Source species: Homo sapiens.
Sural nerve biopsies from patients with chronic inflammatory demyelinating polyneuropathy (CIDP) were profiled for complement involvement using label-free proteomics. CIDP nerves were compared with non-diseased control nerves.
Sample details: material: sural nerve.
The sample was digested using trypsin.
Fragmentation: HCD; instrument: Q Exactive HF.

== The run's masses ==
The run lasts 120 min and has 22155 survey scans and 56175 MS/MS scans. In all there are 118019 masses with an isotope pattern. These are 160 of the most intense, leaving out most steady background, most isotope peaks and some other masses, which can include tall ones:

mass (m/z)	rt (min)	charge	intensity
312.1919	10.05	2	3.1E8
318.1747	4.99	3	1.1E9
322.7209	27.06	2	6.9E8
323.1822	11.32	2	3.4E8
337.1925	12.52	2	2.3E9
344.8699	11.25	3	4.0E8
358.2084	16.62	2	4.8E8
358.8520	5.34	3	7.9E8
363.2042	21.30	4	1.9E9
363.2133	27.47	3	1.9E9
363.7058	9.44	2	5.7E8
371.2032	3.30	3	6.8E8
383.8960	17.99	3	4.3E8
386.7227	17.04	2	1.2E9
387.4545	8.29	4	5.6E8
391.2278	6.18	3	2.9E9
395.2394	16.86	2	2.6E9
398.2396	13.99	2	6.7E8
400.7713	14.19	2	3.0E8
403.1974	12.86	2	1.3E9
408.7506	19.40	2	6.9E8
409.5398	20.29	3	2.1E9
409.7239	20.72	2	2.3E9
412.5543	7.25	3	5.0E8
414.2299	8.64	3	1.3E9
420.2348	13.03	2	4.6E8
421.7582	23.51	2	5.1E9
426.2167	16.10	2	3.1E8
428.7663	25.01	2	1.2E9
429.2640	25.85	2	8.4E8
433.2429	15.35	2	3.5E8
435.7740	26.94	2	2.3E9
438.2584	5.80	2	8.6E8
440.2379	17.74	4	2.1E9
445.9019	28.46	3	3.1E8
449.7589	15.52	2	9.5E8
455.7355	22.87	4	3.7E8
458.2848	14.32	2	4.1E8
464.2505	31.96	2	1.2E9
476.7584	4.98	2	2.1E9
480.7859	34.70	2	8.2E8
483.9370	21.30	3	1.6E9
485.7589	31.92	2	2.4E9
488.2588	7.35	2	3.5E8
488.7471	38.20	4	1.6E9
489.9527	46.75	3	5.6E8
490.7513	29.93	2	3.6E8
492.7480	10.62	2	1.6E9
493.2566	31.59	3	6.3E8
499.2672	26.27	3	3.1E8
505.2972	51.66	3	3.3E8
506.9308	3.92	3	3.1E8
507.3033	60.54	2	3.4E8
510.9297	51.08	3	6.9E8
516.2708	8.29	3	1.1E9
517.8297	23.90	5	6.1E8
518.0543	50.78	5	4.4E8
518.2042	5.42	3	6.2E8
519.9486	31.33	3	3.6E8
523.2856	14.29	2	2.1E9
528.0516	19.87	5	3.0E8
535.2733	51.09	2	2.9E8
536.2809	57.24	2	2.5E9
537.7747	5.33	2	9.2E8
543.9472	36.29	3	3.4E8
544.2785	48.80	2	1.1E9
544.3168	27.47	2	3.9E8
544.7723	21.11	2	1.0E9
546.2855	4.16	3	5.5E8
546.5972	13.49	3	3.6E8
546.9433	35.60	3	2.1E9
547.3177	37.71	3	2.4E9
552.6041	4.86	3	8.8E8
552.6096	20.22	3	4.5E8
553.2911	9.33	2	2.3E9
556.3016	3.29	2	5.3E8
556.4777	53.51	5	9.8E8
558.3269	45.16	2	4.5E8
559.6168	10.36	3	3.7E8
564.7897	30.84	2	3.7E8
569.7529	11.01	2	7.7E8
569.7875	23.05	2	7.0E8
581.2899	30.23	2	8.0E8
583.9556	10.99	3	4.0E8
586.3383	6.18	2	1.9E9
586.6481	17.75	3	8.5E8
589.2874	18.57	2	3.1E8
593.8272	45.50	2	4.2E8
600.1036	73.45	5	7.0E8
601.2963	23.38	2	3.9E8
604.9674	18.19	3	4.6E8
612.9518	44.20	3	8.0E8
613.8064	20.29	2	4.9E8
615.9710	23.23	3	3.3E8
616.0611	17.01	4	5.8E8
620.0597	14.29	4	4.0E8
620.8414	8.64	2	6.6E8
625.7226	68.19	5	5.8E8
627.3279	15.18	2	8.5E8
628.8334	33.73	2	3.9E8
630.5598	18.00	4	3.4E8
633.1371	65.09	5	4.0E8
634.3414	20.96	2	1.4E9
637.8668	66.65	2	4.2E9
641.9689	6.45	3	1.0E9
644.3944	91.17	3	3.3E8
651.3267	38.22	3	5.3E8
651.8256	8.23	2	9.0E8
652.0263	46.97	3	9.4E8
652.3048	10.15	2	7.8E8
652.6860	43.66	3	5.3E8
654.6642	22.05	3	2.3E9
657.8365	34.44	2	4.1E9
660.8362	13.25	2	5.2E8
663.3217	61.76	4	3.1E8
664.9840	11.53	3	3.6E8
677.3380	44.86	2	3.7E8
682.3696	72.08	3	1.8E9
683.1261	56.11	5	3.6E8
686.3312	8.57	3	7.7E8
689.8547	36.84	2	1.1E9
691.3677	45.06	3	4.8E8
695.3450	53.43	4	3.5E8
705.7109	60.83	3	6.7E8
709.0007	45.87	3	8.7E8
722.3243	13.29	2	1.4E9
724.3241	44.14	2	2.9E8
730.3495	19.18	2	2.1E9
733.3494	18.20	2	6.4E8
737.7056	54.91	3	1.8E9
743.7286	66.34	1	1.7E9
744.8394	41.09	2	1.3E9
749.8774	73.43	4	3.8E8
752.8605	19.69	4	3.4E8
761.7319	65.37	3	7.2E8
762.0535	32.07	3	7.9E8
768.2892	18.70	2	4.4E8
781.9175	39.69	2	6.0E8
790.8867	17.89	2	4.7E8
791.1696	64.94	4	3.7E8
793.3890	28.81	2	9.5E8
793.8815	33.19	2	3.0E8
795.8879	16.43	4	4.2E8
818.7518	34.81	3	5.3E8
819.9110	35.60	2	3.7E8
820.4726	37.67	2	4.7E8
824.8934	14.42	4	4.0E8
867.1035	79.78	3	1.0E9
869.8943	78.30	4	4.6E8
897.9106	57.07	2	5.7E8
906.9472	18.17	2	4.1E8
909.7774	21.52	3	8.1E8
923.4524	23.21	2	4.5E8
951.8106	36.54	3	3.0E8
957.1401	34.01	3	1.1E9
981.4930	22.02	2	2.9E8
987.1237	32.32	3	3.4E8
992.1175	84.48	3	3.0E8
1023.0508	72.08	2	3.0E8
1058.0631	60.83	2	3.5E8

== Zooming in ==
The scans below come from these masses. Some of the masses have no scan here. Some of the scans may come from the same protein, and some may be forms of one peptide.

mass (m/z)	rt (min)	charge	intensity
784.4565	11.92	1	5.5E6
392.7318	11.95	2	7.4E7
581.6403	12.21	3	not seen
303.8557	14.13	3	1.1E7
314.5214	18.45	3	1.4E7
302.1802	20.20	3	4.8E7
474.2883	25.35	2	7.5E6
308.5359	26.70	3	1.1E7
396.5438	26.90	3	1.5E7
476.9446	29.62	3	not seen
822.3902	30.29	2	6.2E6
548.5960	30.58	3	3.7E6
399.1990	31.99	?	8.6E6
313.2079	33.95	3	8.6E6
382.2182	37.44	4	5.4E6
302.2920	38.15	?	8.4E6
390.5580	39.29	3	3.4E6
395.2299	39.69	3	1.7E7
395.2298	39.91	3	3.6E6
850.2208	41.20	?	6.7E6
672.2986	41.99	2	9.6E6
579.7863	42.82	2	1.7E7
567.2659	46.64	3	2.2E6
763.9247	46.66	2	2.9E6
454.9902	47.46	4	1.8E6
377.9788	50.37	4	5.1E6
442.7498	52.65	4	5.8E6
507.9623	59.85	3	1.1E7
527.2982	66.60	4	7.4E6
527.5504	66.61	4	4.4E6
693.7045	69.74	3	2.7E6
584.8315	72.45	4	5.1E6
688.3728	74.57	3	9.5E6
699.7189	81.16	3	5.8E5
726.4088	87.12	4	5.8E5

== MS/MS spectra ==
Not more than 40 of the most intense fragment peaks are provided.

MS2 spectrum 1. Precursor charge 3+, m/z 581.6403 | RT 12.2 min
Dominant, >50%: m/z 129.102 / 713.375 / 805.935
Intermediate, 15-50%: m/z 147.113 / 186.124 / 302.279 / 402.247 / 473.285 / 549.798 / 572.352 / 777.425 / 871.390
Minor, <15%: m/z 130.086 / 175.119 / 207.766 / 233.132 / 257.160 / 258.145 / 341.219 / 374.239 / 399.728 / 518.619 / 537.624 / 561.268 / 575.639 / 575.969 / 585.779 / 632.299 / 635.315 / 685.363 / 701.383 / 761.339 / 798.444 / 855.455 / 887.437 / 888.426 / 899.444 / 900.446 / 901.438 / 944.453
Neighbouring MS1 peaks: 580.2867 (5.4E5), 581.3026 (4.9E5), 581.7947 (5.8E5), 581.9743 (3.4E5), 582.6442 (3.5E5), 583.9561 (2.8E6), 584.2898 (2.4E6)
Match: MGKGERVEGPEVAAGVR selected as M+1
Match confidence: very high
Fragment ions:
713.375 → y14++
805.935 → y16++
473.285 → y5+
572.352 → y6+
402.247 → y4+
186.124 → int GK
777.425 → y15++
855.455 → y9+
175.119 → y1+
537.624 → y16+++
518.619 → y15+++
575.969 → precursor-NH3+++ isotope
635.315 → b12++
701.383 → y7+
575.639 → precursor-NH3+++
944.453 → b9+
887.437 → b8+
585.779 → b11++
399.728 → y8++
798.444 → y8+
257.160 → y2-NH3+

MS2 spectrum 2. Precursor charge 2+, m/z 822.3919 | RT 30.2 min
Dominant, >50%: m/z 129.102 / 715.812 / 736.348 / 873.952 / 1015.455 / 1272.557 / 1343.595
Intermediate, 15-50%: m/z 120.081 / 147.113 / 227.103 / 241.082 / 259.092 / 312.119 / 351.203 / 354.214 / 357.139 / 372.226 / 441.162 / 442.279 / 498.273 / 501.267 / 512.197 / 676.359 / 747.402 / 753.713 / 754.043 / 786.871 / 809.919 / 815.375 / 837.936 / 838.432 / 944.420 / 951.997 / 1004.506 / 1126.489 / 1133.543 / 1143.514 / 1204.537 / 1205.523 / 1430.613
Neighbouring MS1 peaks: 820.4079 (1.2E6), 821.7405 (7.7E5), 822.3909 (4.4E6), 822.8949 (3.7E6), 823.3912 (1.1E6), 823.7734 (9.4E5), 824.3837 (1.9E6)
Match: ATKAEQAEGMEFGFK
Match confidence: very high
Fragment ions:
129.102 → y1-H2O+
1343.595 → y12+
1272.557 → y11+
736.348 → y13++
1015.455 → y9+
815.375 → y7+
944.420 → y8+
1143.514 → y10+
498.273 → y4+
372.226 → b4+
354.214 → b4-H2O+
1126.489 → y10-NH3+
351.203 → y3+
501.267 → b5+
786.871 → y14++
147.113 → y1+
120.081 → imm. F

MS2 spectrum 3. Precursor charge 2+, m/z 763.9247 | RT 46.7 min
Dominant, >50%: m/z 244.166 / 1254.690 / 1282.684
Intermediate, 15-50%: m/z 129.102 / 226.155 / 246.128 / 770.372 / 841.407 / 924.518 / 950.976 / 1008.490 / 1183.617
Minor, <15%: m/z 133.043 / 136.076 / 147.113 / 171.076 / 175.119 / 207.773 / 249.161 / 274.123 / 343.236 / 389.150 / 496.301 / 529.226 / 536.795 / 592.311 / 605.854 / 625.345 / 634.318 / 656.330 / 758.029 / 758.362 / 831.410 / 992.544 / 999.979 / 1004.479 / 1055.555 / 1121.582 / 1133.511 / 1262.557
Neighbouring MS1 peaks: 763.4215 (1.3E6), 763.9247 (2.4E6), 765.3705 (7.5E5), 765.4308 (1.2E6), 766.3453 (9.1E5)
Match: VSEIRLPEMQVPK selected as M+1
Match confidence: very high
Fragment ions:
244.166 → y2+
1282.684 → b11+
1254.690 → a11+
1183.617 → b10+
129.102 → y1-H2O+
924.518 → b8+
226.155 → y2-H2O+
1055.555 → b9+
147.113 → y1+
592.311 → b10++
343.236 → y3+
605.854 → y10++
389.150 → int EMQ

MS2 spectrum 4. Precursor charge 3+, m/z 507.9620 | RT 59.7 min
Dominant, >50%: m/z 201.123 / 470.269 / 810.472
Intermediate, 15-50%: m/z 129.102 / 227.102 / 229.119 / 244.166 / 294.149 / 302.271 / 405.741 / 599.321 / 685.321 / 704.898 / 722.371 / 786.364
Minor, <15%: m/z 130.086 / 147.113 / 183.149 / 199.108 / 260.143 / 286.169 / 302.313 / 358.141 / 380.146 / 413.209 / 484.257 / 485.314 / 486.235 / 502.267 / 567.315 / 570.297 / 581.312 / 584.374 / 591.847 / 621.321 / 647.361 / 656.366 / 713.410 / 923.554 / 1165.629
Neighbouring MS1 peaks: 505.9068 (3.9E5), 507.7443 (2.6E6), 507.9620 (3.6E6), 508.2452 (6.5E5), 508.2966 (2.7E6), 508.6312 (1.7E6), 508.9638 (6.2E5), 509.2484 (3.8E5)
Match: LPEMKLPEVQLPK
Match confidence: very high
Fragment ions:
470.269 → y12+++
810.472 → y7+
244.166 → y2+
129.102 → y1-H2O+
405.741 → y7++
599.321 → b5+
704.898 → y12++
567.315 → int PEVQL
923.554 → y8+
581.312 → b5-H2O+
647.361 → y11-H2O++
183.149 → a2+
486.235 → int PEMK
713.410 → y6+
584.374 → y5+
591.847 → y10++
502.267 → int EMKL
147.113 → y1+
1165.629 → b10+
656.366 → y11++
358.141 → int PEM
485.314 → y4+
130.086 → y1-NH3+

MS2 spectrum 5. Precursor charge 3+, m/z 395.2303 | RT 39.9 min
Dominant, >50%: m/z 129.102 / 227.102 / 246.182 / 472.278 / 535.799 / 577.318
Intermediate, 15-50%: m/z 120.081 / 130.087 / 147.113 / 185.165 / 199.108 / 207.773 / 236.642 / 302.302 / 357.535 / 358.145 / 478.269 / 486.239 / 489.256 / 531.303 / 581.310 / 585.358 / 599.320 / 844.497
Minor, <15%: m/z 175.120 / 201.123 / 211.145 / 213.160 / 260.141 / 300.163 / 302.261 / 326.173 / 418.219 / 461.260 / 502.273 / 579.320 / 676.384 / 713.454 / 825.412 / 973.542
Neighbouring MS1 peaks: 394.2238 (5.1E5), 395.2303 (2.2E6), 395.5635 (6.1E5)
Match: LPEMKLPEVK
Match confidence: very high
Fragment ions:
472.278 → y4+
535.799 → y9++
227.102 → int PE
246.182 → y2+
129.102 → y1-H2O+
199.108 → int PE-CO
147.113 → y1+
844.497 → y7+
357.535 → y9+++
599.320 → b5+
130.087 → y1-NH3+
236.642 → y4++
585.358 → y5+
486.239 → int PEMK
581.310 → b5-H2O+
478.269 → y8-H2O++
358.145 → int PEM
260.141 → int MK
326.173 → int PEV
973.542 → y8+
713.454 → y6+
211.145 → b2+
300.163 → b5++
502.273 → int EMKL

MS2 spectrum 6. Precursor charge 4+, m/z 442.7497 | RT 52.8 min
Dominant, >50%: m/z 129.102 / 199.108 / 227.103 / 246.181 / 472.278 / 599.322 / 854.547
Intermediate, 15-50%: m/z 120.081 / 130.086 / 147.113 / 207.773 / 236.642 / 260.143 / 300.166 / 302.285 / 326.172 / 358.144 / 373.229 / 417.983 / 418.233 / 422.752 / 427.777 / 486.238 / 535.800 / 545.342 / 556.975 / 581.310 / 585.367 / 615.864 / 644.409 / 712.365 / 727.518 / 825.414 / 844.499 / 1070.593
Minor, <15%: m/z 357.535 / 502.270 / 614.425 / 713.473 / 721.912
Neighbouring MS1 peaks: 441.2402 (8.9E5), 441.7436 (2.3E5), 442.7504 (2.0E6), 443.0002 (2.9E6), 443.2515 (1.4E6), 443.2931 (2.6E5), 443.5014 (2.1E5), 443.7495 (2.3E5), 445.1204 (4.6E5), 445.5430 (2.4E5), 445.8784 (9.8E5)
Relative to scan 5, the neutral mass is about 584.30 Da heavier. Recurring here: scan 5's y1+, y2+, y4+, y4++, y5+, y7+, y9++ and y9+++.
Match: VPEMKLPEMKLPEVK
Match confidence: very high
Fragment ions:
129.102 → y1-H2O+
472.278 → y4+
246.181 → y2+
599.322 → int PEMKL
556.975 → y14+++
535.800 → y9++
417.983 → y14++++
147.113 → y1+
1070.593 → y9+
486.238 → int PEMK
585.367 → y5+
418.233 → y14++++ isotope
130.086 → y1-NH3+
236.642 → y4++
358.144 → int PEM
844.499 → y7+
326.172 → b3+
373.229 → int MKL
422.752 → y7++
721.912 → y12++
357.535 → y9+++
502.270 → int EMKL

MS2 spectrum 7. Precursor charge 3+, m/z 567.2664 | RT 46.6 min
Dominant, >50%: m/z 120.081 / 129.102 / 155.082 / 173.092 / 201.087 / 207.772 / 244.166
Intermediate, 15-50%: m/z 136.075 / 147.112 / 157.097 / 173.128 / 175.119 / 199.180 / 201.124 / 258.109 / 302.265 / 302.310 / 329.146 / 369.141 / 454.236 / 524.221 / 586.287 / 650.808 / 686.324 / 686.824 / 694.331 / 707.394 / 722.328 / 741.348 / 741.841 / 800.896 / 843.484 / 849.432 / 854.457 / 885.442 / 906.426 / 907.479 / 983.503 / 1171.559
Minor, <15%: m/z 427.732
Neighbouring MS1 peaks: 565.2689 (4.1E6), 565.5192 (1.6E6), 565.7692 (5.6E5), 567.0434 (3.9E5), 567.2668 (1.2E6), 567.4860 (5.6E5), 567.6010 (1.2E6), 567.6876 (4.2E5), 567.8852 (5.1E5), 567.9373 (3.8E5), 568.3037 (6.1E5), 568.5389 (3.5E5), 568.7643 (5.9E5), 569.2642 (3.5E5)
Match: AEQAEGMEFGFKMPK
Match confidence: very high
Fragment ions:
173.092 → a2+
201.087 → b2+
129.102 → y1-H2O+
244.166 → y2+
120.081 → imm. F
741.841 → y13-NH3++
707.394 → y6+
983.503 → y8+
854.457 → y7+
586.287 → y10++
258.109 → int EQ
686.824 → y12++ isotope
741.348 → y13-H2O++
686.324 → y12++
329.146 → b3+
147.112 → y1+
1171.559 → y10+
650.808 → y11++
427.732 → y7++

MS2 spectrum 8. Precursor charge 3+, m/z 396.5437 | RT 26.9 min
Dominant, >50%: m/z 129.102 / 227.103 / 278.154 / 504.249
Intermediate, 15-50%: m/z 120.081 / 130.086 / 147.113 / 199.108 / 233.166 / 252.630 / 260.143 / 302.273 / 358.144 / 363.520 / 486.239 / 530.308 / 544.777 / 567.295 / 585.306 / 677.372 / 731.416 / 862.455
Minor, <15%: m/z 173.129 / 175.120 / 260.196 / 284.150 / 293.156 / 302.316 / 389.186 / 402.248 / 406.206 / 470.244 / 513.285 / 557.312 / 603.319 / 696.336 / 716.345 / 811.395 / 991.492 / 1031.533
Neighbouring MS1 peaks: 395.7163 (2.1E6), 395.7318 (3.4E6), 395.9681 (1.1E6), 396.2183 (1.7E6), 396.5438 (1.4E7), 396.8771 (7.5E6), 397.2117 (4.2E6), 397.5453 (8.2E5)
Match: VPEMKVPEMK
Match confidence: very high
Fragment ions:
504.249 → y4+
227.103 → int PE
129.102 → y1-H2O+
278.154 → y2+
199.108 → int PE-CO
585.306 → b5+
544.777 → y9++
363.520 → y9+++
358.144 → int PEM
252.630 → y4++
147.113 → y1+
862.455 → y7+
486.239 → y4-H2O+
260.143 → y2-H2O+
567.295 → b5-H2O+
130.086 → y1-NH3+
731.416 → y6+
603.319 → y5+
293.156 → b5++
991.492 → y8+
557.312 → a5+
389.186 → y3-H2O+
284.150 → b5-H2O++

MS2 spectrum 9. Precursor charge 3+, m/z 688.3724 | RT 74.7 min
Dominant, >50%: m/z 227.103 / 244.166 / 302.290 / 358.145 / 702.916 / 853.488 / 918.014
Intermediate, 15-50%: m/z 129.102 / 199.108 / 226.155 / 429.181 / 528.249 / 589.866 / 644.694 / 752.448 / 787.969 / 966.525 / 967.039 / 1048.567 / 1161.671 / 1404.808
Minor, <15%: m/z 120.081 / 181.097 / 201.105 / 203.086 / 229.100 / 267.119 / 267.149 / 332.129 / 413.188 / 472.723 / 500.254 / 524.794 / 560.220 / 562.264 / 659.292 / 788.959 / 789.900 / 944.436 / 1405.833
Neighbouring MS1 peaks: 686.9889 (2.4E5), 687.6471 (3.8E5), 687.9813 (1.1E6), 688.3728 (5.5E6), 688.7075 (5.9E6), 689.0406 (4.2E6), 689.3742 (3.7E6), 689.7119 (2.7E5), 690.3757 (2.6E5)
Match: MPEMAVPEVRLPEVQLPK
Match confidence: very high
Fragment ions:
244.166 → y2+
702.916 → y12++
853.488 → y15++
358.145 → b3+
918.014 → y16++
227.103 → int PE
787.969 → y14++
644.694 → y17+++
966.525 → y17++
589.866 → y10++
429.181 → int PEMA
752.448 → y13++
1404.808 → y12+
528.249 → int PEMAV
199.108 → int PE-CO
129.102 → y1-H2O+
226.155 → y2-H2O+
201.105 → a2+
332.129 → int EMA
560.220 → b5+
659.292 → b6+
229.100 → b2+
203.086 → int MA
789.900 → b14++
562.264 → b10-NH3++

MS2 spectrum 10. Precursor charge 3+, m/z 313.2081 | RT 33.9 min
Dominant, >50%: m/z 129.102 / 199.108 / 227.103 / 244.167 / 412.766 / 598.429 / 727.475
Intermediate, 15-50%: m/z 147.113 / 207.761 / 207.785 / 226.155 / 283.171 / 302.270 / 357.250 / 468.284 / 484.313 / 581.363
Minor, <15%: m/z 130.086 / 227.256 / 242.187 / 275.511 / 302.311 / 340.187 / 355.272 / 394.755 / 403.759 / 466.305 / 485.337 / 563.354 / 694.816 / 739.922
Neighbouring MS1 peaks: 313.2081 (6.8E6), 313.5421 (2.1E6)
Match: LPEIKLPK
Match confidence: very high
Fragment ions:
244.167 → y2+
412.766 → y7++
129.102 → y1-H2O+
227.103 → int PE
199.108 → int PE-CO
598.429 → y5+
727.475 → y6+
226.155 → y2-H2O+
484.313 → int EIKL
357.250 → y3+
581.363 → b5+
468.284 → int PEIK
147.113 → y1+
340.187 → b3+
563.354 → b5-H2O+
242.187 → int IK
403.759 → y7-H2O++
355.272 → int IKL
130.086 → y1-NH3+
275.511 → y7+++

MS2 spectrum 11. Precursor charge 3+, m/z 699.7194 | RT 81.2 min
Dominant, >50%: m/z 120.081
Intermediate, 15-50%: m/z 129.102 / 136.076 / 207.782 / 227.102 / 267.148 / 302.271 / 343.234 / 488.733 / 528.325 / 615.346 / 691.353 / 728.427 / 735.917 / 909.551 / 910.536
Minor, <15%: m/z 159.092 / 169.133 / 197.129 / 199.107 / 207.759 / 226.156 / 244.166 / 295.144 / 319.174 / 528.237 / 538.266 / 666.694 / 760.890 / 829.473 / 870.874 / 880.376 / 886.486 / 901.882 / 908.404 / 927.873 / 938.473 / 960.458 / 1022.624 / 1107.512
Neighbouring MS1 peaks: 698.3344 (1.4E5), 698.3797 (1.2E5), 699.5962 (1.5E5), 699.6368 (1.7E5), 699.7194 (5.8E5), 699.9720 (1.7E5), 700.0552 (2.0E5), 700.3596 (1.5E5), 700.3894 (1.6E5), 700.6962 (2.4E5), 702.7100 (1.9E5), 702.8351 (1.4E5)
Match: VPEMAVPDVHLPEVQLPKV
Match confidence: high
Fragment ions:
909.551 → y8+
735.917 → y13++
343.234 → y3+
538.266 → b10++
666.694 → y18+++
197.129 → b2+
169.133 → a2+
938.473 → b9+
886.486 → y16++
1022.624 → y9+

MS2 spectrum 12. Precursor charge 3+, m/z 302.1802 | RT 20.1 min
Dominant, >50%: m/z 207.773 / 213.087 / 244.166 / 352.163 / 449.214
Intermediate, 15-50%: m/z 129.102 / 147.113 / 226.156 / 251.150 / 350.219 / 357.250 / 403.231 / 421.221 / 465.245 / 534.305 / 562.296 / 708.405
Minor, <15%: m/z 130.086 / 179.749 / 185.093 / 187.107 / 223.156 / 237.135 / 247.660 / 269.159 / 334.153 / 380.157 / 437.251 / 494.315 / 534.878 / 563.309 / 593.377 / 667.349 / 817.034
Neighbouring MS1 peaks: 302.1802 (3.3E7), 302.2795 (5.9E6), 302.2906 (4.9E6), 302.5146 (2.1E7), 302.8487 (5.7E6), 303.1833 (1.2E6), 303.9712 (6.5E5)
Match: VPDVHLPK
Match confidence: very high
Fragment ions:
244.166 → y2+
449.214 → int PDVH
352.163 → int DVH
403.231 → y7++
465.245 → int DVHL
129.102 → y1-H2O+
708.405 → y6+
562.296 → int PDVHL
350.219 → int VHL
226.156 → y2-H2O+
147.113 → y1+
357.250 → y3+
593.377 → y5+
269.159 → y7+++
130.086 → y1-NH3+
494.315 → y4+
247.660 → y4++

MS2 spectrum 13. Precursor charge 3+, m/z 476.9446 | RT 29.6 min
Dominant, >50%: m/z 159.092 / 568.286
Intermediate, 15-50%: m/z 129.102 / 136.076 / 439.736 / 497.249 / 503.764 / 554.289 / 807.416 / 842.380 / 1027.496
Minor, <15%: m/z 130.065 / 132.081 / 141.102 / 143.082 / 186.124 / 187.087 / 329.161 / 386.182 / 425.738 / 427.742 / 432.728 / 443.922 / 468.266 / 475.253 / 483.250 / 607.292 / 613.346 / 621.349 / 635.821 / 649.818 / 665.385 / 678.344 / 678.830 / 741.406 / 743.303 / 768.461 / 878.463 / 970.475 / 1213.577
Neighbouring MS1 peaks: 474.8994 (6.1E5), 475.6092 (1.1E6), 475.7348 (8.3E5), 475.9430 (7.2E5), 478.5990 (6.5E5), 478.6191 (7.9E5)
Compared with scan 12, this peptide measures about 524.29 Da heavier. Moved by the same mass, divided by the ion's charge: scan 12's y2+ to 768.461 (y7+ here), y7++ to 665.385 (y12++ here), y7+++ to 443.922 (y12+++ here).
Match: VPDVHLPKAPEVK
Match confidence: low
Fragment ions:
129.102 → y1-H2O+
768.461 → y7+
443.922 → y12+++
665.385 → y12++

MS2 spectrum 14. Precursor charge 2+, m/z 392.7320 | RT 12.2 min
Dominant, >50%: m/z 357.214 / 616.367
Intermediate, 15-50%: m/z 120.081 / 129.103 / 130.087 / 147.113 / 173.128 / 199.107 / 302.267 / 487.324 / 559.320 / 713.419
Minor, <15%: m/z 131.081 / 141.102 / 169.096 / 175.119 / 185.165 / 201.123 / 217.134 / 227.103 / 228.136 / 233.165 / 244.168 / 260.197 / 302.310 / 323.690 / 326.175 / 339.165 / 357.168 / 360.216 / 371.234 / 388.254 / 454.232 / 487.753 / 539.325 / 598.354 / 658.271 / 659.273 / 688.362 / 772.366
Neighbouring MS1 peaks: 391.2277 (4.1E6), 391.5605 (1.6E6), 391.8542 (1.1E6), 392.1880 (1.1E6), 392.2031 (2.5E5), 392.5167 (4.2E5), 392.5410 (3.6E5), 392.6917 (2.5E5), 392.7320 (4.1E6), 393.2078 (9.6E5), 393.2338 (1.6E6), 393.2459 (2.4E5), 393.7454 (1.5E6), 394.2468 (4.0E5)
Match: APEVQLK
Match confidence: very high
Fragment ions:
357.214 → y6++
616.367 → y5+
129.103 → y1-H2O+
487.324 → y4+
147.113 → y1+
713.419 → y6+
199.107 → int PE-CO
130.087 → y1-NH3+
227.103 → int PE
260.197 → y2+
454.232 → int PEVQ
141.102 → a2+
598.354 → y5-H2O+
388.254 → y3+
169.096 → b2+
244.168 → y4++
228.136 → int VQ

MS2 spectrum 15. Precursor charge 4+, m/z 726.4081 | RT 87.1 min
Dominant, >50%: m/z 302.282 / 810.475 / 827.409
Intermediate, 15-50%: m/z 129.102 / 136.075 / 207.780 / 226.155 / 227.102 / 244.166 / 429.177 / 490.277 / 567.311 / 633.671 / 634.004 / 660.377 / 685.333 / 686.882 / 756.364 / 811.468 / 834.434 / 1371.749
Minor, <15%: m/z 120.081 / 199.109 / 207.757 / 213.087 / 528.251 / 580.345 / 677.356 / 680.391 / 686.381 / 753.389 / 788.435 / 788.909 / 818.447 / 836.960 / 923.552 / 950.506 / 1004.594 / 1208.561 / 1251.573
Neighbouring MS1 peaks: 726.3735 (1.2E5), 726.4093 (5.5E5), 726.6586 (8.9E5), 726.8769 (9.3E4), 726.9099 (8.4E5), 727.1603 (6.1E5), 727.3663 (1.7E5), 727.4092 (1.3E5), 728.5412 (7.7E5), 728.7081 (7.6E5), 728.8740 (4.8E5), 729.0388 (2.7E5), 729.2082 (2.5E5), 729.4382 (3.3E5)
Match: LPEVQLPKVPEMAVPDVHLPEVQLPK
Match confidence: high
Fragment ions:
810.475 → y7+
567.311 → b5+
226.155 → y2-H2O+
1371.749 → y12+
129.102 → y1-H2O+
634.004 → y17+++ isotope
244.166 → y2+
633.671 → y17+++
429.177 → int PEMA
923.552 → y8+
580.345 → y10++
686.381 → y12++
680.391 → b6+
836.960 → y15++

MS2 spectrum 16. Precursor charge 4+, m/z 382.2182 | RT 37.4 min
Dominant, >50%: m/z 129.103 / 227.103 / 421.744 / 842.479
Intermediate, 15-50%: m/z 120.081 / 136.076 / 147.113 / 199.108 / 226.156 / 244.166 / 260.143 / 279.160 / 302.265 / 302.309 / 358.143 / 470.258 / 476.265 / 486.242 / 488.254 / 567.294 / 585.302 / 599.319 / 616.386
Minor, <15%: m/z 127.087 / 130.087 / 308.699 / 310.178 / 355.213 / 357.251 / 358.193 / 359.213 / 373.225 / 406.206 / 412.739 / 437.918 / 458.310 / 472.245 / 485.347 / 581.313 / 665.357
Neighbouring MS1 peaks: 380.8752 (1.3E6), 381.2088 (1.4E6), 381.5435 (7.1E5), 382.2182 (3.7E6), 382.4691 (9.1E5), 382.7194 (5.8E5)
Against scan 8, the neutral mass is about 338.23 Da heavier. Recurring here: scan 8's b5+ and y1+. Shifted by that mass, divided by the ion's charge: scan 8's y2+ to 616.386 (y5+ here), y4+ to 842.479 (y7+ here), y4++ to 421.744 (y7++ here), y9+++ to 476.265 (y12+++ here).
Match: VPEMKVPEMKLPK
Match confidence: very high
Fragment ions:
129.103 → y1-H2O+
842.479 → y7+
421.744 → y7++
476.265 → y12+++
244.166 → y2+
585.302 → b5+
486.242 → int PEMK
226.156 → y2-H2O+
599.319 → int PEMKL
147.113 → y1+
358.143 → int PEM
567.294 → b5-H2O+
616.386 → y5+
488.254 → int EMKV
373.225 → int MKL
359.213 → int MKV
357.251 → y3+
412.739 → y7-H2O++
485.347 → y4+
308.699 → y5++
130.087 → y1-NH3+
665.357 → y11++

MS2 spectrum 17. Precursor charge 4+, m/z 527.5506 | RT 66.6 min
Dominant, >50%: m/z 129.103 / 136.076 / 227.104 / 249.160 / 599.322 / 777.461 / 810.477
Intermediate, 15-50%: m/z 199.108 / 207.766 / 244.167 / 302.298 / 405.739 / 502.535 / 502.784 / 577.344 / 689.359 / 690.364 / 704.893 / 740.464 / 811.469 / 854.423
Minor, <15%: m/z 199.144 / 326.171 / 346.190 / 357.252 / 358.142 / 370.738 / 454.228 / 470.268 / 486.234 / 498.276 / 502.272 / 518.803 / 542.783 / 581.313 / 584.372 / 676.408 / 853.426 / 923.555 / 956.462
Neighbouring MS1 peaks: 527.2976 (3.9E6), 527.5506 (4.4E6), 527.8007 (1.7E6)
Match: VPEMKLPEMKLPEVQLPK selected as M+1
Match confidence: high
Fragment ions:
810.477 → y7+
599.322 → int PEMKL
129.103 → y1-H2O+
502.535 → y17++++
244.167 → y2+
502.784 → y17++++ isotope
704.893 → y12++
405.739 → y7++
584.372 → y5+
923.555 → y8+
358.142 → int PEM
470.268 → y12+++
454.228 → b8-NH3++
502.272 → int EMKL
326.171 → b3+
357.252 → y3+

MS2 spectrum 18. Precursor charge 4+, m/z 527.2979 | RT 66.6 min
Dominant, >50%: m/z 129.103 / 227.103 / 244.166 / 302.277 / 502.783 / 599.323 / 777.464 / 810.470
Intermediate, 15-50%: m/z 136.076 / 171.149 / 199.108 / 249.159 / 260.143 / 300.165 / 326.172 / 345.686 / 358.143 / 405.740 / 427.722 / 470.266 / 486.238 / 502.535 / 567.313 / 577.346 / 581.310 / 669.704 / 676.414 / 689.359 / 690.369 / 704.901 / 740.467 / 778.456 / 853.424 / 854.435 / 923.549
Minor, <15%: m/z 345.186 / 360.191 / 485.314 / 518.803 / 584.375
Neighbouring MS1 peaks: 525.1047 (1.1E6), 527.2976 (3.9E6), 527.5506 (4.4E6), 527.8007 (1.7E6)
Compared with scan 4, this peptide measures about 584.30 Da heavier. Shared peaks include scan 4's y2+, y4+, y5+, y7+, y7++, y8+, y12++ and y12+++.
Match: VPEMKLPEMKLPEVQLPK
Match confidence: high
Fragment ions:
810.470 → y7+
599.323 → int PEMKL
129.103 → y1-H2O+
244.166 → y2+
405.740 → y7++
704.901 → y12++
486.238 → int PEMK
669.704 → y17+++
567.313 → int PEVQL
923.549 → y8+
326.172 → b3+
470.266 → y12+++
358.143 → int PEM
584.375 → y5+
485.314 → y4+

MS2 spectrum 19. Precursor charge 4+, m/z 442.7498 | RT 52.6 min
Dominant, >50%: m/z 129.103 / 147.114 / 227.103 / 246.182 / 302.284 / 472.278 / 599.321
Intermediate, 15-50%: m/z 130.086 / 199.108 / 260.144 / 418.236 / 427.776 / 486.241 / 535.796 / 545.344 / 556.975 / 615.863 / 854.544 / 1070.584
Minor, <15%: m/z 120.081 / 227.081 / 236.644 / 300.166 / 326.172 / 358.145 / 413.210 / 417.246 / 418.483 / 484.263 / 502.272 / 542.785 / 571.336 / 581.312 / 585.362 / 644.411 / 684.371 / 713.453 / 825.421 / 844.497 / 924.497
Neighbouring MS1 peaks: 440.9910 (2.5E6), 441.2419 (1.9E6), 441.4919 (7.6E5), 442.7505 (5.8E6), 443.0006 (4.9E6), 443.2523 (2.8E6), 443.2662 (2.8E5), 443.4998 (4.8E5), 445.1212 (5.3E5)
The same precursor as scan 6 and at about the same time. Recurring here: scan 6's y2+, y4+, y4++, y5+, y7+, y9+, y9++ and y14+++.
Match: VPEMKLPEMKLPEVK
Match confidence: very high
Fragment ions:
129.103 → y1-H2O+
472.278 → y4+
246.182 → y2+
599.321 → int PEMKL
147.114 → y1+
535.796 → y9++
556.975 → y14+++
1070.584 → y9+
486.241 → int PEMK
130.086 → y1-NH3+
585.362 → y5+
358.145 → int PEM
844.497 → y7+
236.644 → y4++
326.172 → b3+
502.272 → int EMKL
713.453 → y6+
924.497 → b8+

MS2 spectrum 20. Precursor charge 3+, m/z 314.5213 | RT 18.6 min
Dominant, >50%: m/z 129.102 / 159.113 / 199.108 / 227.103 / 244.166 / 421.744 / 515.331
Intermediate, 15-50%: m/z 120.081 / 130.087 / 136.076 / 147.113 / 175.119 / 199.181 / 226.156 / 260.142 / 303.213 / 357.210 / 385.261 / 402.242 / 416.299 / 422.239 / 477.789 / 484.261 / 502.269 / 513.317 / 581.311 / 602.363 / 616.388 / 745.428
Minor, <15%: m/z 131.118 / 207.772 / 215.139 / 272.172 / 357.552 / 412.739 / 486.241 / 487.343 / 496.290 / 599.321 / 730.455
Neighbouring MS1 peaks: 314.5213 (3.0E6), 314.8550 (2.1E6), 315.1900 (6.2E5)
Relative to scan 16, this peptide measures about 584.30 Da lighter. Shared peaks include scan 16's y1+, y2+, y5+ and y7++.
Match: VPEMKLPK
Match confidence: very high
Fragment ions:
129.102 → y1-H2O+
244.166 → y2+
421.744 → y7++
745.428 → y6+
616.388 → y5+
147.113 → y1+
502.269 → int EMKL
226.156 → y2-H2O+
130.087 → y1-NH3+
599.321 → int PEMKL
486.241 → int PEMK
412.739 → y7-H2O++

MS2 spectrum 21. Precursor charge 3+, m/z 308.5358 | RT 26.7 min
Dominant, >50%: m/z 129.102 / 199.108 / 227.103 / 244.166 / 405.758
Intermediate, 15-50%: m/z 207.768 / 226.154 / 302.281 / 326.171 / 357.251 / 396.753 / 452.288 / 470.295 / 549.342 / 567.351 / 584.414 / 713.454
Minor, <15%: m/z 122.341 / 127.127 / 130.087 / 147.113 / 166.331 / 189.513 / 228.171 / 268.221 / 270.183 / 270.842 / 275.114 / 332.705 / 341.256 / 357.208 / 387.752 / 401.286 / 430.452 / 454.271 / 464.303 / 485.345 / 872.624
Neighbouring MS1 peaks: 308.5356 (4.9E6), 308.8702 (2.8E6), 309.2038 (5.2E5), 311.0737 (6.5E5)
Match: LPEVKLPK
Match confidence: very high
Fragment ions:
244.166 → y2+
405.758 → y7++
227.103 → int PE
129.102 → y1-H2O+
199.108 → int PE-CO
713.454 → y6+
584.414 → y5+
226.154 → y2-H2O+
470.295 → int EVKL
567.351 → b5+
396.753 → y7-H2O++
326.171 → int PEV
357.251 → y3+
549.342 → b5-H2O+
130.087 → y1-NH3+
147.113 → y1+
228.171 → int VK
485.345 → y4+
270.842 → y7+++
341.256 → int VKL

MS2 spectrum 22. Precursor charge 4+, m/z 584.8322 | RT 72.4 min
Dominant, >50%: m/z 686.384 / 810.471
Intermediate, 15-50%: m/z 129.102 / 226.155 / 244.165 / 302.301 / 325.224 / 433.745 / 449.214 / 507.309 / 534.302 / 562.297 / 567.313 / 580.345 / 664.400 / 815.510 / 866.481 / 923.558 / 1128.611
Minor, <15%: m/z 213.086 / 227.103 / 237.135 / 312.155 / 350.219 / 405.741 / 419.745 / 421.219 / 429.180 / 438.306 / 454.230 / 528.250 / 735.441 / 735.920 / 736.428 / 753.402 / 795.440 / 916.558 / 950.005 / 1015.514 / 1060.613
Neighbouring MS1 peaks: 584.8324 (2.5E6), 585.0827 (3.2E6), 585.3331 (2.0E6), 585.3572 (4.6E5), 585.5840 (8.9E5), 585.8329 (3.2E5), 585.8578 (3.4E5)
Compared with scan 15, the neutral mass is about 566.30 Da lighter. The peaks in common include scan 15's y2+, y7+, y8+, y10++ and y12++.
Match: LPKVPEMAVPDVHLPEVQLPK
Match confidence: very high
Fragment ions:
810.471 → y7+
686.384 → y12++
866.481 → b8+
244.165 → y2+
562.297 → int PDVHL
226.155 → y2-H2O+
449.214 → int PDVH
923.558 → y8+
567.313 → int PEVQL
325.224 → int PKV
580.345 → y10++
129.102 → y1-H2O+
664.400 → b6+
433.745 → b8++
736.428 → y13++ isotope
350.219 → int VHL
405.741 → y7++
438.306 → b4+
735.920 → y13++
227.103 → int PE
950.005 → y17++
237.135 → int VH
312.155 → int VPD
1060.613 → y9+
795.440 → b7+
429.180 → int PEMA
528.250 → int PEMAV
454.230 → int PEVQ
213.086 → int PD

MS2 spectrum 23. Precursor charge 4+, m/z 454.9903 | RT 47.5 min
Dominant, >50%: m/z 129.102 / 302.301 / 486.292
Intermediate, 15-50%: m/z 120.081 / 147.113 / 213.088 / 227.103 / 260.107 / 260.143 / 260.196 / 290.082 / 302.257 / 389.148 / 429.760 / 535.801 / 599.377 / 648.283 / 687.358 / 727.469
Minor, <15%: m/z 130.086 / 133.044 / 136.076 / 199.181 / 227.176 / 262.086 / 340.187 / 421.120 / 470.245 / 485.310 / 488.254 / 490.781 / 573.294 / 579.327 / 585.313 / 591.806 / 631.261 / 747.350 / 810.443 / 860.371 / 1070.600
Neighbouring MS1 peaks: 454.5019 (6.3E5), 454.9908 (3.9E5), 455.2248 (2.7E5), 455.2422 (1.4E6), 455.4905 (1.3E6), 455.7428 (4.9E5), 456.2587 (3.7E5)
Match: VC(cam)EMKVPDMKLPEIK
Match confidence: very high
Fragment ions:
129.102 → y1-H2O+
486.292 → y4+
260.196 → y2+
599.377 → y5+
213.088 → int PD
147.113 → y1+
429.760 → y7++
535.801 → y9++
227.103 → int PE
389.148 → b3+
260.143 → int MK
727.469 → y6+
648.283 → b5+
260.107 → b2+
290.082 → int C(cam)E
340.187 → int LPE
130.086 → y1-NH3+
573.294 → y14+++
488.254 → int EMKV
631.261 → b5-NH3+
421.120 → int C(cam)EM
262.086 → int C(cam)E-CO
133.044 → imm. C(cam)
1070.600 → y9+
747.350 → b6+

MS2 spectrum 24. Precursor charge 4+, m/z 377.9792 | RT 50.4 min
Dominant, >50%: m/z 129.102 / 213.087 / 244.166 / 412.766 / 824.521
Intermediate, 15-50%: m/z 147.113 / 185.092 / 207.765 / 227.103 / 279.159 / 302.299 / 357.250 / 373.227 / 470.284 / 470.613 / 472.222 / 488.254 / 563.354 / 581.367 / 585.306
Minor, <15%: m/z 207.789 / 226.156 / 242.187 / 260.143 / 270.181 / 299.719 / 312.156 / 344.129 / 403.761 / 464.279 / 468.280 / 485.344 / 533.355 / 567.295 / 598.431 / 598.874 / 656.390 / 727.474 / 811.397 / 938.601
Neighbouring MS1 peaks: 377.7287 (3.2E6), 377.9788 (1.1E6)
Match: VPDMKLPEIKLPK selected as M+1
Match confidence: very high
Fragment ions:
129.102 → y1-H2O+
412.766 → y7++
213.087 → int PD
244.166 → y2+
824.521 → y7+
470.284 → y12+++
581.367 → int PEIKL
488.254 → int DMKL
357.250 → y3+
472.222 → int PDMK
585.306 → int PDMKL
373.227 → precursor-H2O++++
227.103 → int PE
185.092 → int PD-CO
147.113 → y1+
226.156 → y2-H2O+
299.719 → y5++
260.143 → int MK
312.156 → b3+
598.431 → y5+
344.129 → int PDM
533.355 → y9++
485.344 → y4+
468.280 → int KLPE
242.187 → int KL
598.874 → y10++
656.390 → y11++
403.761 → y7-H2O++
727.474 → y6+

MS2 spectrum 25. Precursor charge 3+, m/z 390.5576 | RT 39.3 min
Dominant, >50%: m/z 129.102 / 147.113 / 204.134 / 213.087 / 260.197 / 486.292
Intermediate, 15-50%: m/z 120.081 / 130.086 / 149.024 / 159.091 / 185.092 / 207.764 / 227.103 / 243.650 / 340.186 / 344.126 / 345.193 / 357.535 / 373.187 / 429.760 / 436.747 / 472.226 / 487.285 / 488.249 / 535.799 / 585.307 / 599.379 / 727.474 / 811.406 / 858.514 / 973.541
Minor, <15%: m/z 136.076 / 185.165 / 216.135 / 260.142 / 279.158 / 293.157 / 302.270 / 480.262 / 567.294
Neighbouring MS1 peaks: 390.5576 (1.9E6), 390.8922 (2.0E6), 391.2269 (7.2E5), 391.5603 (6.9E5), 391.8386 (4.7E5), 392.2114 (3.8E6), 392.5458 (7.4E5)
Compared with scan 23, this peptide measures about 647.28 Da lighter. Recurring here: scan 23's y1+, y2+, y4+, y5+, y6+, y7++ and y9++. Moved by the same mass, divided by the ion's charge: that scan's y14+++ to 357.535 (y9+++ here).
Match: VPDMKLPEIK
Match confidence: very high
Fragment ions:
486.292 → y4+
147.113 → y1+
129.102 → y1-H2O+
260.197 → y2+
535.799 → y9++
130.086 → y1-NH3+
357.535 → y9+++
599.379 → y5+
585.307 → int PDMKL
727.474 → y6+
973.541 → y8+
243.650 → y4++
858.514 → y7+
340.186 → int LPE
472.226 → int PDMK
344.126 → int PDM
429.760 → y7++

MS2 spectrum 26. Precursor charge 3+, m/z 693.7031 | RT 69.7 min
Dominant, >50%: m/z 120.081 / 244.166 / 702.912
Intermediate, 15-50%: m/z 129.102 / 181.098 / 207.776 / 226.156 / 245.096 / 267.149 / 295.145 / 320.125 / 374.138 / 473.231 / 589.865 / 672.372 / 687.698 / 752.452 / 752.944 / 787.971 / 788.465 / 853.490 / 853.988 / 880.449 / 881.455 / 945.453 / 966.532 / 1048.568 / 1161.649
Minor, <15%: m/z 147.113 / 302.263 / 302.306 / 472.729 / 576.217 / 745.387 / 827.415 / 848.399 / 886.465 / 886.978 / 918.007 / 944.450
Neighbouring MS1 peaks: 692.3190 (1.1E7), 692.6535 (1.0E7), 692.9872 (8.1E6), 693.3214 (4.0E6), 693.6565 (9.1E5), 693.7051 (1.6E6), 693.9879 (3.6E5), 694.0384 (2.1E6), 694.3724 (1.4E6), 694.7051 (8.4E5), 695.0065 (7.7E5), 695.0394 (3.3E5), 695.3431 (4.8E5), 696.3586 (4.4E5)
Against scan 9, the neutral mass is about 15.99 Da heavier. The peaks in common include scan 9's y2+, y10++, y12++, y13++, y14++, y15++, y16++ and y17++. Shifted by that mass: scan 9's b2+ to 245.096, b3+ to 374.138, b5+ to 576.217.
Match: M(ox)PEMAVPEVRLPEVQLPK
Match confidence: very high
Fragment ions:
244.166 → y2+
702.912 → y12++
853.988 → y15++ isotope
589.865 → y10++
672.372 → precursor-CH4SO+++
853.490 → y15++
752.452 → y13++
787.971 → y14++
181.098 → b2-CH4SO+
129.102 → y1-H2O+
226.156 → y2-H2O+
687.698 → precursor-H2O+++
374.138 → b3+
245.096 → b2+
966.532 → y17++
576.217 → b5+
147.113 → y1+
918.007 → y16++

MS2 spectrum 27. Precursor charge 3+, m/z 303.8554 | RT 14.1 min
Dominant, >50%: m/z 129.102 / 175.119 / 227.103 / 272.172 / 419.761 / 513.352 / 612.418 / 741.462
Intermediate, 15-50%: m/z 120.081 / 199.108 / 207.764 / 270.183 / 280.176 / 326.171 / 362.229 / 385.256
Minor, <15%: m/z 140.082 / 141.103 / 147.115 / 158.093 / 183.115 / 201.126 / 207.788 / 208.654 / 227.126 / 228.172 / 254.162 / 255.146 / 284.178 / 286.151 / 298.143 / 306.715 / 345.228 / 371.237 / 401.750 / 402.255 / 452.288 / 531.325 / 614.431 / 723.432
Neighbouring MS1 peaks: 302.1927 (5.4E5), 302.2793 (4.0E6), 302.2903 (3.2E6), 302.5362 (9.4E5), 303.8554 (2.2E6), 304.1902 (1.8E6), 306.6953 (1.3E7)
Match: APEVKLPR
Match confidence: very high
Fragment ions:
272.172 → y2+
612.418 → y5+
227.103 → int PE
419.761 → y7++
513.352 → y4+
175.119 → y1+
741.462 → y6+
199.108 → int PE-CO
385.256 → y3+
280.176 → y7+++
362.229 → y6-H2O++
326.171 → int PEV
255.146 → y2-NH3+
228.172 → int VK
141.103 → a2+
254.162 → y2-H2O+
158.093 → y1-NH3+
298.143 → b3+
371.237 → y6++
306.715 → y5++

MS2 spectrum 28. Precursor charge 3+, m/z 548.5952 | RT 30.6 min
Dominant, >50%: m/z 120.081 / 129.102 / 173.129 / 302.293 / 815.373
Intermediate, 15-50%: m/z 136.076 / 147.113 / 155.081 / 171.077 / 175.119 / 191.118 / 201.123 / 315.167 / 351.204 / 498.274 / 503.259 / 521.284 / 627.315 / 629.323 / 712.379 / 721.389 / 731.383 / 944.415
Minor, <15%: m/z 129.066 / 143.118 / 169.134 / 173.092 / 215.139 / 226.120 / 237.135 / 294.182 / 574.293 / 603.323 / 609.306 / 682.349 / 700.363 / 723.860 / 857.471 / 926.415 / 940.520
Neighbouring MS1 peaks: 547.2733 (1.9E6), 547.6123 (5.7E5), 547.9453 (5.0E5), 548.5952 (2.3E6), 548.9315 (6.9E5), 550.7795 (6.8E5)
Same neutral mass as scan 2, at another charge and at about the same time. The peaks in common include scan 2's y1+, y3+, y4+, y7+ and y8+.
Match: ATKAEQAEGMEFGFK
Match confidence: very high
Fragment ions:
129.102 → y1-H2O+
815.373 → y7+
120.081 → imm. F
498.274 → y4+
944.415 → y8+
627.315 → y5+
351.204 → y3+
629.323 → b6+
147.113 → y1+
315.167 → b6++
155.081 → b2-H2O+
700.363 → b7+
926.415 → y8-H2O+
682.349 → b7-H2O+
609.306 → y5-H2O+
173.092 → b2+
294.182 → y2+

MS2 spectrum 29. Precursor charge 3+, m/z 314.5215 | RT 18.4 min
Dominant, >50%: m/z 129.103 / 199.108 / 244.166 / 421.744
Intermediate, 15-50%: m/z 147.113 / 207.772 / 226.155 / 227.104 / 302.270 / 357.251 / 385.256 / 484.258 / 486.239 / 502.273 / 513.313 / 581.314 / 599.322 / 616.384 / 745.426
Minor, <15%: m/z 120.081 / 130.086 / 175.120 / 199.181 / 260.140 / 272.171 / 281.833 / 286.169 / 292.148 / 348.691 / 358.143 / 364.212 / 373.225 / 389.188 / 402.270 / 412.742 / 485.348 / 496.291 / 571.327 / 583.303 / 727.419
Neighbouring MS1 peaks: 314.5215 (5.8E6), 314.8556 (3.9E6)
The same precursor as scan 20 and at about the same time. The peaks in common include scan 20's y1+, y2+, y5+, y6+ and y7++.
Match: VPEMKLPK
Match confidence: very high
Fragment ions:
244.166 → y2+
421.744 → y7++
129.103 → y1-H2O+
616.384 → y5+
745.426 → y6+
502.273 → int EMKL
226.155 → y2-H2O+
147.113 → y1+
599.322 → int PEMKL
357.251 → y3+
486.239 → int PEMK
358.143 → int PEM
130.086 → y1-NH3+
373.225 → int MKL
389.188 → int EMK
412.742 → y7-H2O++
727.419 → y6-H2O+
364.212 → y6-H2O++
485.348 → y4+

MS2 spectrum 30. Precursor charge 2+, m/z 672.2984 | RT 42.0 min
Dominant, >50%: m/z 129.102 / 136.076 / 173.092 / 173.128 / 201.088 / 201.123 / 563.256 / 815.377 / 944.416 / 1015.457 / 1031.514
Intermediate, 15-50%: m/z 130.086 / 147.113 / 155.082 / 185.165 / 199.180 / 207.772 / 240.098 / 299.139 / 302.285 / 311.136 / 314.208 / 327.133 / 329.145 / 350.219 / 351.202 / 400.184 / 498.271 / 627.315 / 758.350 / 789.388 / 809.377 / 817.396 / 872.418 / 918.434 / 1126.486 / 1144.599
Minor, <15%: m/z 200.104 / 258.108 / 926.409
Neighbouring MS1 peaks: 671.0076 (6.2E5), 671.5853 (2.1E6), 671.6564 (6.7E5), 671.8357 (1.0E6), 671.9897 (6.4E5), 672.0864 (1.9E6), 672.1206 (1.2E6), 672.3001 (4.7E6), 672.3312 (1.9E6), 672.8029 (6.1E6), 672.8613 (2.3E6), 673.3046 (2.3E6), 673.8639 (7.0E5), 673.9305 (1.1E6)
Relative to scan 28, the neutral mass is about 300.18 Da lighter. The peaks in common include that scan's y1+, y3+, y4+, y5+, y7+ and y8+. Moved by the same mass: scan 28's b6+ to 329.145 (b3+ here), b7+ to 400.184 (b4+ here).
Match: AEQAEGMEFGFK
Match confidence: very high
Fragment ions:
815.377 → y7+
1015.457 → y9+
944.416 → y8+
201.088 → b2+
563.256 → y10-H2O++
173.092 → a2+
129.102 → y1-H2O+
498.271 → y4+
329.145 → b3+
1126.486 → y10-NH3+
147.113 → y1+
627.315 → y5+
351.202 → y3+
130.086 → y1-NH3+
240.098 → int EQ-H2O
311.136 → b3-H2O+
400.184 → b4+
758.350 → y6+
258.108 → int EQ
926.409 → y8-H2O+
200.104 → int QA

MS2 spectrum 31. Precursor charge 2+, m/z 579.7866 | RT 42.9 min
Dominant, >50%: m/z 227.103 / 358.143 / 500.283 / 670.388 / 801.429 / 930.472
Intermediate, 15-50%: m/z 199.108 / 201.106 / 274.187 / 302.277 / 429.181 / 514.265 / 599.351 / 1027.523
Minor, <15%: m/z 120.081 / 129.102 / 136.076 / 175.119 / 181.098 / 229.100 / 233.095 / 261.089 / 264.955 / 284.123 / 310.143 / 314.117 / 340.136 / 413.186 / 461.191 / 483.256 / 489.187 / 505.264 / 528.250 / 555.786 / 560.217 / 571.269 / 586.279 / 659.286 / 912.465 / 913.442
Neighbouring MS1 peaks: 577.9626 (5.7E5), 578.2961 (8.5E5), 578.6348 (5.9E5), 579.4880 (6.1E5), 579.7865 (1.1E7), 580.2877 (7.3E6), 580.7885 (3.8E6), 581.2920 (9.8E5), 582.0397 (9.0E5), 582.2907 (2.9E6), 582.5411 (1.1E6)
Relative to scan 9, this peptide measures about 904.54 Da lighter. Shared peaks include scan 9's b2+, b3+, b5+ and b6+. Moved by the same mass, divided by the ion's charge: that scan's y12+ to 500.283 (y4+ here), y17++ to 514.265 (y9++ here).
Match: MPEMAVPEVR
Match confidence: very high
Fragment ions:
801.429 → y7+
500.283 → y4+
930.472 → y8+
670.388 → y6+
358.143 → b3+
227.103 → int PE
1027.523 → y9+
599.351 → y5+
274.187 → y2+
514.265 → y9++
429.181 → int PEMA
199.108 → int PE-CO
201.106 → a2+
528.250 → int PEMAV
175.119 → y1+
229.100 → b2+
483.256 → y4-NH3+
560.217 → b5+
912.465 → y8-H2O+
461.191 → a4+
659.286 → b6+
505.264 → y9-H2O++
489.187 → b4+
233.095 → int EM-CO
913.442 → y8-NH3+
340.136 → b3-H2O+
261.089 → int EM
571.269 → precursor-NH3++

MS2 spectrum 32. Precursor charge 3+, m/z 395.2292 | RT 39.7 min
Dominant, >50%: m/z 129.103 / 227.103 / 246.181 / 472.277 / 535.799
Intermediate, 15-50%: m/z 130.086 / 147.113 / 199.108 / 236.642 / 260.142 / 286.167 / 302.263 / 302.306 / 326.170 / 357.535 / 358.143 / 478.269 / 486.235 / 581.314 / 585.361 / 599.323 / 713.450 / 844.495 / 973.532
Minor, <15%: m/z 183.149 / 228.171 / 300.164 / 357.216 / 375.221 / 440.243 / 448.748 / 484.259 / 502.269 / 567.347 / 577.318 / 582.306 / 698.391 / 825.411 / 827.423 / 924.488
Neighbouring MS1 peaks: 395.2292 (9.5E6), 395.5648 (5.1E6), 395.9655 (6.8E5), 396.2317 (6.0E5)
The same precursor as scan 5 and at about the same time. The peaks in common include that scan's y4+, y4++, y5+, y6+, y7+, y8+, y9++ and y9+++.
Match: LPEMKLPEVK
Match confidence: very high
Fragment ions:
472.277 → y4+
227.103 → int PE
246.181 → y2+
535.799 → y9++
129.103 → y1-H2O+
147.113 → y1+
844.495 → y7+
199.108 → int PE-CO
599.323 → b5+
357.535 → y9+++
478.269 → y8-H2O++
236.642 → y4++
585.361 → y5+
486.235 → int PEMK
581.314 → b5-H2O+
326.170 → int PEV
260.142 → int MK
713.450 → y6+
358.143 → int PEM
973.532 → y8+
130.086 → y1-NH3+
300.164 → b5++
375.221 → y3+
183.149 → a2+
357.216 → y3-H2O+
502.269 → int EMKL
228.171 → y2-H2O+
567.347 → y5-H2O+

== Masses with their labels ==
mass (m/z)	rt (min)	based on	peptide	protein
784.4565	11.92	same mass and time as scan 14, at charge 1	APEVQLK	PRX
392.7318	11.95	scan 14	APEVQLK	PRX
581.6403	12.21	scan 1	MGKGERVEGPEVAAGVR selected as M+1	PRX
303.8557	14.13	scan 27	APEVKLPR	PRX
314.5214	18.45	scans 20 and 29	VPEMKLPK	PRX
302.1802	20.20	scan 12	VPDVHLPK	PRX
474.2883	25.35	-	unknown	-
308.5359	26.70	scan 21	LPEVKLPK	PRX
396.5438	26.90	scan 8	VPEMKVPEMK	PRX
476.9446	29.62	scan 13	VPDVHLPKAPEVK (uncertain)	PRX, if the peptide is right
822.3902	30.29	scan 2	ATKAEQAEGMEFGFK	PRX
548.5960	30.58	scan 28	ATKAEQAEGMEFGFK	PRX
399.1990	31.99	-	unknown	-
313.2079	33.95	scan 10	LPEIKLPK	PRX
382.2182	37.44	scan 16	VPEMKVPEMKLPK	PRX
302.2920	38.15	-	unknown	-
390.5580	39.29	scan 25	VPDMKLPEIK	PRX
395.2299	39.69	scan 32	LPEMKLPEVK	PRX
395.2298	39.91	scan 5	LPEMKLPEVK	PRX
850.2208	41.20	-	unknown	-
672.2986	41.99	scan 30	AEQAEGMEFGFK	PRX
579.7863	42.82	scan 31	MPEMAVPEVR	PRX
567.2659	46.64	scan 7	AEQAEGMEFGFKMPK	PRX
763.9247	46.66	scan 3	VSEIRLPEMQVPK selected as M+1	PRX
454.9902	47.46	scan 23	VC(cam)EMKVPDMKLPEIK	PRX
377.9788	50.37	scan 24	VPDMKLPEIKLPK selected as M+1	PRX
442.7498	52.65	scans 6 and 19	VPEMKLPEMKLPEVK	PRX
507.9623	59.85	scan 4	LPEMKLPEVQLPK	PRX
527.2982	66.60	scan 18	VPEMKLPEMKLPEVQLPK	PRX
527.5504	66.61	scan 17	VPEMKLPEMKLPEVQLPK selected as M+1	PRX
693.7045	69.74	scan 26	M(ox)PEMAVPEVRLPEVQLPK	PRX
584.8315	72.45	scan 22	LPKVPEMAVPDVHLPEVQLPK	PRX
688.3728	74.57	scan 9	MPEMAVPEVRLPEVQLPK	PRX
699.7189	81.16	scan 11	VPEMAVPDVHLPEVQLPKV	PRX
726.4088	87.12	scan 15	LPEVQLPKVPEMAVPDVHLPEVQLPK	PRX

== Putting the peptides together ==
- Scans 1, 2, 3, 4, 5, 6, 7, 8, 9, 10, 11, 12, 14, 15, 16, 17, 18, 19, 20, 21, 22, 23, 24, 25, 26, 27, 28, 29, 30, 31 and 32: 25 peptides of Periaxin (PRX, Q9BXM0). These scans cover residues 577-643, 670-687, 714-731, 750-803 and 876-892 of its 1461 residues. Scan 13 may belong here too.